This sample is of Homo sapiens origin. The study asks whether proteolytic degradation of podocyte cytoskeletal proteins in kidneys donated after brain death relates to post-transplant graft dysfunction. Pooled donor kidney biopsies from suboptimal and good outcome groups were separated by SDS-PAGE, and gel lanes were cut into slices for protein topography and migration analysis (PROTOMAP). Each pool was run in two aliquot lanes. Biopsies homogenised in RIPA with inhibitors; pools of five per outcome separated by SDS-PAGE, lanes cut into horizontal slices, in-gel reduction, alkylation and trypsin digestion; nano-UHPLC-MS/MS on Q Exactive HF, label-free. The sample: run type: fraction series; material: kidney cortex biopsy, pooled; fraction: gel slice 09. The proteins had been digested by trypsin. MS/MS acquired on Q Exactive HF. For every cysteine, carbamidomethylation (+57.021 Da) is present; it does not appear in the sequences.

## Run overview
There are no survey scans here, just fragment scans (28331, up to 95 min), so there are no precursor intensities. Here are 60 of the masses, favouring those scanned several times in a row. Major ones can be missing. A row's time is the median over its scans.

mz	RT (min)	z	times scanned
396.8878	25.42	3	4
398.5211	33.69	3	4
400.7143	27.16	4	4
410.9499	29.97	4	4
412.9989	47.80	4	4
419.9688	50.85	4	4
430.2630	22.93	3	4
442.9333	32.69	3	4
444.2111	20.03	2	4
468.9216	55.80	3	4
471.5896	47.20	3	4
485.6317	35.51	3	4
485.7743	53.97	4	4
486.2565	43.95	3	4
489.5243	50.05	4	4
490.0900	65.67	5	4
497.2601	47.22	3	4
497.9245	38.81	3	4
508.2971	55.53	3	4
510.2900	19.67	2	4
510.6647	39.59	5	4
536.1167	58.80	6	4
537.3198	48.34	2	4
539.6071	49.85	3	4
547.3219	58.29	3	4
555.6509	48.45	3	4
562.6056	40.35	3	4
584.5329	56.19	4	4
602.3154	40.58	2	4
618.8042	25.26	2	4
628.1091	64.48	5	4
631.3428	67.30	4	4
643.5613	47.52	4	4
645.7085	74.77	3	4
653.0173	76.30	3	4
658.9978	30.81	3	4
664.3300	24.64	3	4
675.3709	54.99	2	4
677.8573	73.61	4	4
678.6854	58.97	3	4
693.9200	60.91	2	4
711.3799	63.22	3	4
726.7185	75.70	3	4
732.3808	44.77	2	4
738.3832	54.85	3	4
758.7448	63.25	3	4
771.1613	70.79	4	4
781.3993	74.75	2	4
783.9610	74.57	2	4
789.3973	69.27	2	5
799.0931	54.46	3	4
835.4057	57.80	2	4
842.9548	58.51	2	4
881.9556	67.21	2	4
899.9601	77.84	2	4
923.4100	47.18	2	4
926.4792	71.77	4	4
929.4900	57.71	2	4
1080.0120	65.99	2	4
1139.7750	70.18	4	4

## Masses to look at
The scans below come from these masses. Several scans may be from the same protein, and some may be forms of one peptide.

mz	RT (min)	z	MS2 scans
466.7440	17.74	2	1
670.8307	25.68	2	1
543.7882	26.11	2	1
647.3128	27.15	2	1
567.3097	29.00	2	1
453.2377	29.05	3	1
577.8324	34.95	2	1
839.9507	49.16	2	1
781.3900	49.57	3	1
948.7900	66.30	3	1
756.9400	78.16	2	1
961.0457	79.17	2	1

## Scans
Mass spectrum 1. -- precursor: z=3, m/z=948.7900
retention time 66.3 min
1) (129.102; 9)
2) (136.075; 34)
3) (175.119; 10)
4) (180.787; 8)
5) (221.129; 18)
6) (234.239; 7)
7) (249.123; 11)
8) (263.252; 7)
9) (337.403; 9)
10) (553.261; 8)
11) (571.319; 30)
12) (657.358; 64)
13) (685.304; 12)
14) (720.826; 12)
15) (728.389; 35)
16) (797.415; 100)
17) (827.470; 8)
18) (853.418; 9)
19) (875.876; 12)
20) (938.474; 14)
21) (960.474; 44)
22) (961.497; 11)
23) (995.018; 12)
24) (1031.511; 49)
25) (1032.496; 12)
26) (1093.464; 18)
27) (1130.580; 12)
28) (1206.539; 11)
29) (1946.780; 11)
Peak annotations:
| m/z | ion |
|---|---|
| 136.075 | imm Y |
| 175.119 | y1 |
| 571.319 | y5 |
| 685.304 | b11^2 |
| 720.826 | b12^2 |
| 797.415 | y7 |
| 960.474 | y8 |
| 1031.511 | y9 |
| 1093.464 | b9 |
| 1130.580 | y10 |
| 1206.539 | b10 |
Candidate: ATWNDRFSDIYALCVAYPEPLGER selected as M+1 [90%]

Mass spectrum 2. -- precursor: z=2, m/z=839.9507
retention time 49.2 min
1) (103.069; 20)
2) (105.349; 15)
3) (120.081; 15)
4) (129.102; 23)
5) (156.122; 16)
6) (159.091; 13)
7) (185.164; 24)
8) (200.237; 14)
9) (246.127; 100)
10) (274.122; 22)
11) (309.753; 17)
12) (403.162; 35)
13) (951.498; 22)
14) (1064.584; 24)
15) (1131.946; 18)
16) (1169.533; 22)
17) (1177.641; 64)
Peak annotations:
| m/z | ion |
|---|---|
| 246.127 | a2 |
| 274.122 | b2 |
| 403.162 | b3 |
| 951.498 | y7 |
| 1064.584 | y8 |
| 1177.641 | y9 |
Candidate: CIEVLIDKQYIER [90%]

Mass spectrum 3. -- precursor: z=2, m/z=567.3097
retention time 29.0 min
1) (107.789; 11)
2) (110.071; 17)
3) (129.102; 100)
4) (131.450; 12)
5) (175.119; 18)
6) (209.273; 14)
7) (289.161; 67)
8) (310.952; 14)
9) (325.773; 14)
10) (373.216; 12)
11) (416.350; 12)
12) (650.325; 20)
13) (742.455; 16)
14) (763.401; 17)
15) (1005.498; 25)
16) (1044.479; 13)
Peak annotations:
| m/z | ion |
|---|---|
| 175.119 | y1 |
| 289.161 | y2 |
| 650.325 | y5 |
| 763.401 | y6 |
| 1005.498 | y8 |
Candidate: KNQIVFDNR [99%]

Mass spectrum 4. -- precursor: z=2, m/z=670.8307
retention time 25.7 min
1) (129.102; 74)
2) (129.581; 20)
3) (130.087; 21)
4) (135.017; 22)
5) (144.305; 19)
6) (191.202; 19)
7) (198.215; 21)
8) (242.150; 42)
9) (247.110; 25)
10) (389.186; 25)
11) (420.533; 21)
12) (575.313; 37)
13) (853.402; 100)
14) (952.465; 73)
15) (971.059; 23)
Peak annotations:
| m/z | ion |
|---|---|
| 129.102 | y1-H2O |
| 130.087 | y1-NH3 |
| 242.150 | b3 |
| 247.110 | VM(ox) internal |
| 389.186 | b4 |
| 575.313 | y5 |
| 853.402 | y7 |
| 952.465 | y8 |
Candidate: AAVM(ox)VYDDANKK [90%]

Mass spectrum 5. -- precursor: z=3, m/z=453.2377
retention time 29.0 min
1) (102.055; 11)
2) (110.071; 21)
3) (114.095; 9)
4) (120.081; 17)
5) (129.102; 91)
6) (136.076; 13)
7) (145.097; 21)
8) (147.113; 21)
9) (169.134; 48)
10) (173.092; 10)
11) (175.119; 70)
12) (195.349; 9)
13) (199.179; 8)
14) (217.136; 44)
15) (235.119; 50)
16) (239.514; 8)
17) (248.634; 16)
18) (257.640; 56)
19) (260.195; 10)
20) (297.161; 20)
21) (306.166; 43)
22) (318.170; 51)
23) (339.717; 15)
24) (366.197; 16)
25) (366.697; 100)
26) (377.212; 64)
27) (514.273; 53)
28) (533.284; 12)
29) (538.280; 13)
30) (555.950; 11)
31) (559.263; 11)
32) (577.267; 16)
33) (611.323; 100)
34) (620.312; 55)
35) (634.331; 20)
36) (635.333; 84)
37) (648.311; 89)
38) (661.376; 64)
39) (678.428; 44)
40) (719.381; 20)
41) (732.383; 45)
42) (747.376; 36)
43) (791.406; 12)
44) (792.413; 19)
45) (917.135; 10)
Peak annotations:
| m/z | ion |
|---|---|
| 110.071 | imm H |
| 120.081 | imm F |
| 175.119 | y1 |
| 248.634 | y4-H2O^2 |
| 257.640 | y4^2 |
| 297.161 | y5-H2O^2 |
| 306.166 | y5^2 |
| 377.212 | y3 |
| 514.273 | y4 |
| 559.263 | b5-H2O |
| 577.267 | b5 |
| 611.323 | y5 |
| 620.312 | a6 |
| 648.311 | b6 |
| 719.381 | a7 |
| 747.376 | b7 |
Candidate: DRFASAVPHTTR [99%]

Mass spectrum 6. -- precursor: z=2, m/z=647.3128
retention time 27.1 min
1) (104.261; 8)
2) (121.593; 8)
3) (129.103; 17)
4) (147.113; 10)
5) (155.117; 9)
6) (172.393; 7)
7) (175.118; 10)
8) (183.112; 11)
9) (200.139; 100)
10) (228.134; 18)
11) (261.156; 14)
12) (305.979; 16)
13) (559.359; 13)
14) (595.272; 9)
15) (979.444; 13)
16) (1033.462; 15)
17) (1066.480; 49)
Peak annotations:
| m/z | ion |
|---|---|
| 129.103 | y1-H2O |
| 147.113 | y1 |
| 200.139 | a2 |
| 228.134 | b2 |
| 261.156 | y2 |
| 979.444 | y8 |
| 1033.462 | b9 |
| 1066.480 | y9 |
Candidate: NISFGRDQDNK [90%]

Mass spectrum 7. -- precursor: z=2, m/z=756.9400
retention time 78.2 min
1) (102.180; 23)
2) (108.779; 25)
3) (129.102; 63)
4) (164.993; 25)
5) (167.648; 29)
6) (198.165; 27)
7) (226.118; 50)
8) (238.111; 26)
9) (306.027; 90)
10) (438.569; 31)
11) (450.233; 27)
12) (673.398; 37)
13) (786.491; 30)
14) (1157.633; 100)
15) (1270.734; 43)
Peak annotations:
| m/z | ion |
|---|---|
| 226.118 | b2-NH3 |
| 673.398 | y6 |
| 786.491 | y7 |
| 1157.633 | y10 |
| 1270.734 | y11 |
Candidate: NKIEELLASLLNR [90%]

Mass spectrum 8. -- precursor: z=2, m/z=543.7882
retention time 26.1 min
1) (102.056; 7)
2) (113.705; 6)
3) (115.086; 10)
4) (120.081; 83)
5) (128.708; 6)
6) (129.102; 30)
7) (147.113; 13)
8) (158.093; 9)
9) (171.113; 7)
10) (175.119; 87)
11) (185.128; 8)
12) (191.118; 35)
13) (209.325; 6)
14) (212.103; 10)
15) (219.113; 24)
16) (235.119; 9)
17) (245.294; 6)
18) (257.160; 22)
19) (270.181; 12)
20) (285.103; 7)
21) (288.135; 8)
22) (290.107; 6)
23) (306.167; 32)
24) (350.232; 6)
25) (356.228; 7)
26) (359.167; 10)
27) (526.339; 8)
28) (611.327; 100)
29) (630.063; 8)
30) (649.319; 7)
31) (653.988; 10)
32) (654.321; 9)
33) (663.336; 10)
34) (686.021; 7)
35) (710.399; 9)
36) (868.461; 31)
Against scan 5, the neutral mass is about 271.13 Da lighter. Shared peaks include that scan's y1, y5 and y5^2.
Peak annotations:
| m/z | ion |
|---|---|
| 120.081 | imm F |
| 158.093 | y1-NH3 |
| 171.113 | AV internal |
| 175.119 | y1 |
| 191.118 | a2 |
| 219.113 | b2 |
| 235.119 | PH internal |
| 288.135 | b3-H2O |
| 306.167 | y5^2 |
| 611.327 | y5 |
| 710.399 | y6 |
| 868.461 | y8 |
Candidate: FASAVPHTTR [90%]

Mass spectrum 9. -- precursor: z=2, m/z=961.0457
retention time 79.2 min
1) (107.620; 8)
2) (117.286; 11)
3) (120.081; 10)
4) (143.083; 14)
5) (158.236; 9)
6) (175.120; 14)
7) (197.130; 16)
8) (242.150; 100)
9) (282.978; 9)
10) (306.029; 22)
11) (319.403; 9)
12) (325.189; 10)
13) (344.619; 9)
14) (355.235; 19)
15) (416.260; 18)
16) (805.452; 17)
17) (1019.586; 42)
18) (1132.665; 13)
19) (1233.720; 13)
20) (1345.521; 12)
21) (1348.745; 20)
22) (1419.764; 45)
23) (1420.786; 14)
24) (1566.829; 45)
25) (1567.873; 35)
Peak annotations:
| m/z | ion |
|---|---|
| 120.081 | imm F |
| 143.083 | b2 |
| 175.120 | y1 |
| 242.150 | b3 |
| 355.235 | b4 |
| 416.260 | y4 |
| 805.452 | y7 |
| 1019.586 | y9 |
| 1132.665 | y10 |
| 1233.720 | y11 |
| 1348.745 | y12 |
| 1419.764 | y13 |
| 1566.829 | y14 |
Candidate: AAVIFADTLTLLFEGIAR [99%]

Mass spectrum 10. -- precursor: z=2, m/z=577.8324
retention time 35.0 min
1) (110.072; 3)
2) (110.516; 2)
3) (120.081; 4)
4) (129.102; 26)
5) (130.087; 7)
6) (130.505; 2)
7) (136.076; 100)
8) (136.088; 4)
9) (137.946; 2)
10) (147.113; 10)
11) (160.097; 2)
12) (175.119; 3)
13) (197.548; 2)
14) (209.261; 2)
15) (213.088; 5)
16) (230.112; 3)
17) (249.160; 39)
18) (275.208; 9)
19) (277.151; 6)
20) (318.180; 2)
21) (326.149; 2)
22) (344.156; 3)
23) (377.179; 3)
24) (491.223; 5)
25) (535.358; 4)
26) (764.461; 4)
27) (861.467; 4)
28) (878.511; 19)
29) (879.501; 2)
Peak annotations:
| m/z | ion |
|---|---|
| 120.081 | imm F |
| 129.102 | y1-H2O |
| 130.087 | y1-NH3 |
| 136.076 | imm Y |
| 147.113 | y1 |
| 230.112 | TQ internal |
| 249.160 | a2 |
| 275.208 | y2 |
| 277.151 | b2 |
| 344.156 | NTQ internal |
| 377.179 | TQF internal |
| 491.223 | NTQF internal |
| 535.358 | y4 |
| 764.461 | y6 |
| 861.467 | y7-NH3 |
| 878.511 | y7 |
Candidate: YLNTQFIKK [99%]

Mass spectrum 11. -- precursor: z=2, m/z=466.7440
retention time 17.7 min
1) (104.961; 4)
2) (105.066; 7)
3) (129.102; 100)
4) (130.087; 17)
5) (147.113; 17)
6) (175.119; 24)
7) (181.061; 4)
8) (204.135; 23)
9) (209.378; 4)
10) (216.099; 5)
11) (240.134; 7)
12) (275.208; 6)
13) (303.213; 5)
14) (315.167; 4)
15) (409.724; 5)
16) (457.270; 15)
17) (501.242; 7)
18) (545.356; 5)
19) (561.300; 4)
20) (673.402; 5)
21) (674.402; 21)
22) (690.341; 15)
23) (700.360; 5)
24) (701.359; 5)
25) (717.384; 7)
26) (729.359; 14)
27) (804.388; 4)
Peak annotations:
| m/z | ion |
|---|---|
| 175.119 | y1 |
| 303.213 | y2 |
| 561.300 | y4 |
| 690.341 | y5 |
| 804.388 | y6 |
Candidate: KNEEEKR [95%]

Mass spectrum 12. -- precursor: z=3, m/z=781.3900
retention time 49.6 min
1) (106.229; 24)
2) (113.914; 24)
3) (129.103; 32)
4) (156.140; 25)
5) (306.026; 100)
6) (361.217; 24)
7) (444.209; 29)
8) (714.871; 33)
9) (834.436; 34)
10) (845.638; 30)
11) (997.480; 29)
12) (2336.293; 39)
Peak annotations:
| m/z | ion |
|---|---|
| 361.217 | y3 |
| 834.436 | y8 |
| 997.480 | y9 |
Candidate: FIEHGEFEKNLYGTSIDSVR selected as M+1 [60%]; alternatively another sequence or form [40%]

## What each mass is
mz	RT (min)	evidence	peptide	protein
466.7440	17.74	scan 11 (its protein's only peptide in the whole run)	KNEEEKR	FAM32A (rests on one peptide)
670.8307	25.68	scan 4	AAVM(ox)VYDDANKK	ENAH
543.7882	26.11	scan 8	FASAVPHTTR	PALS1
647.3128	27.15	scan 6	NISFGRDQDNK	CTNND1
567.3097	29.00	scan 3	KNQIVFDNR	ENAH
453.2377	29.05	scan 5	DRFASAVPHTTR	PALS1
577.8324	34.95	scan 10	YLNTQFIKK	CUL2
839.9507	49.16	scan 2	CIEVLIDKQYIER	CUL2
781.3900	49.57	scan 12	FIEHGEFEKNLYGTSIDSVR selected as M+1 (uncertain)	PALS1, if the peptide is right
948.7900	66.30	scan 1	ATWNDRFSDIYALCVAYPEPLGER selected as M+1	CUL2
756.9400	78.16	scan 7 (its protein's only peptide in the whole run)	NKIEELLASLLNR	POLI (rests on one peptide)
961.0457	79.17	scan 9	AAVIFADTLTLLFEGIAR	COG4

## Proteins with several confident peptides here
- Scans 1, 2 and 10: 3 peptides of Cullin-2 (CUL2, Q13617). These scans cover residues 33-56, 107-115 and 721-733 of its 745 residues.
- Scans 3 and 4: 2 peptides of Protein enabled homolog (ENAH, Q8N8S7). These scans cover residues 11-22 and 519-527 of its 591 residues.
- Scans 5 and 8: 2 peptides of Protein PALS1 (PALS1, Q8N3R9). These scans cover residues 505-516 of its 675 residues. Scan 12 may belong here too.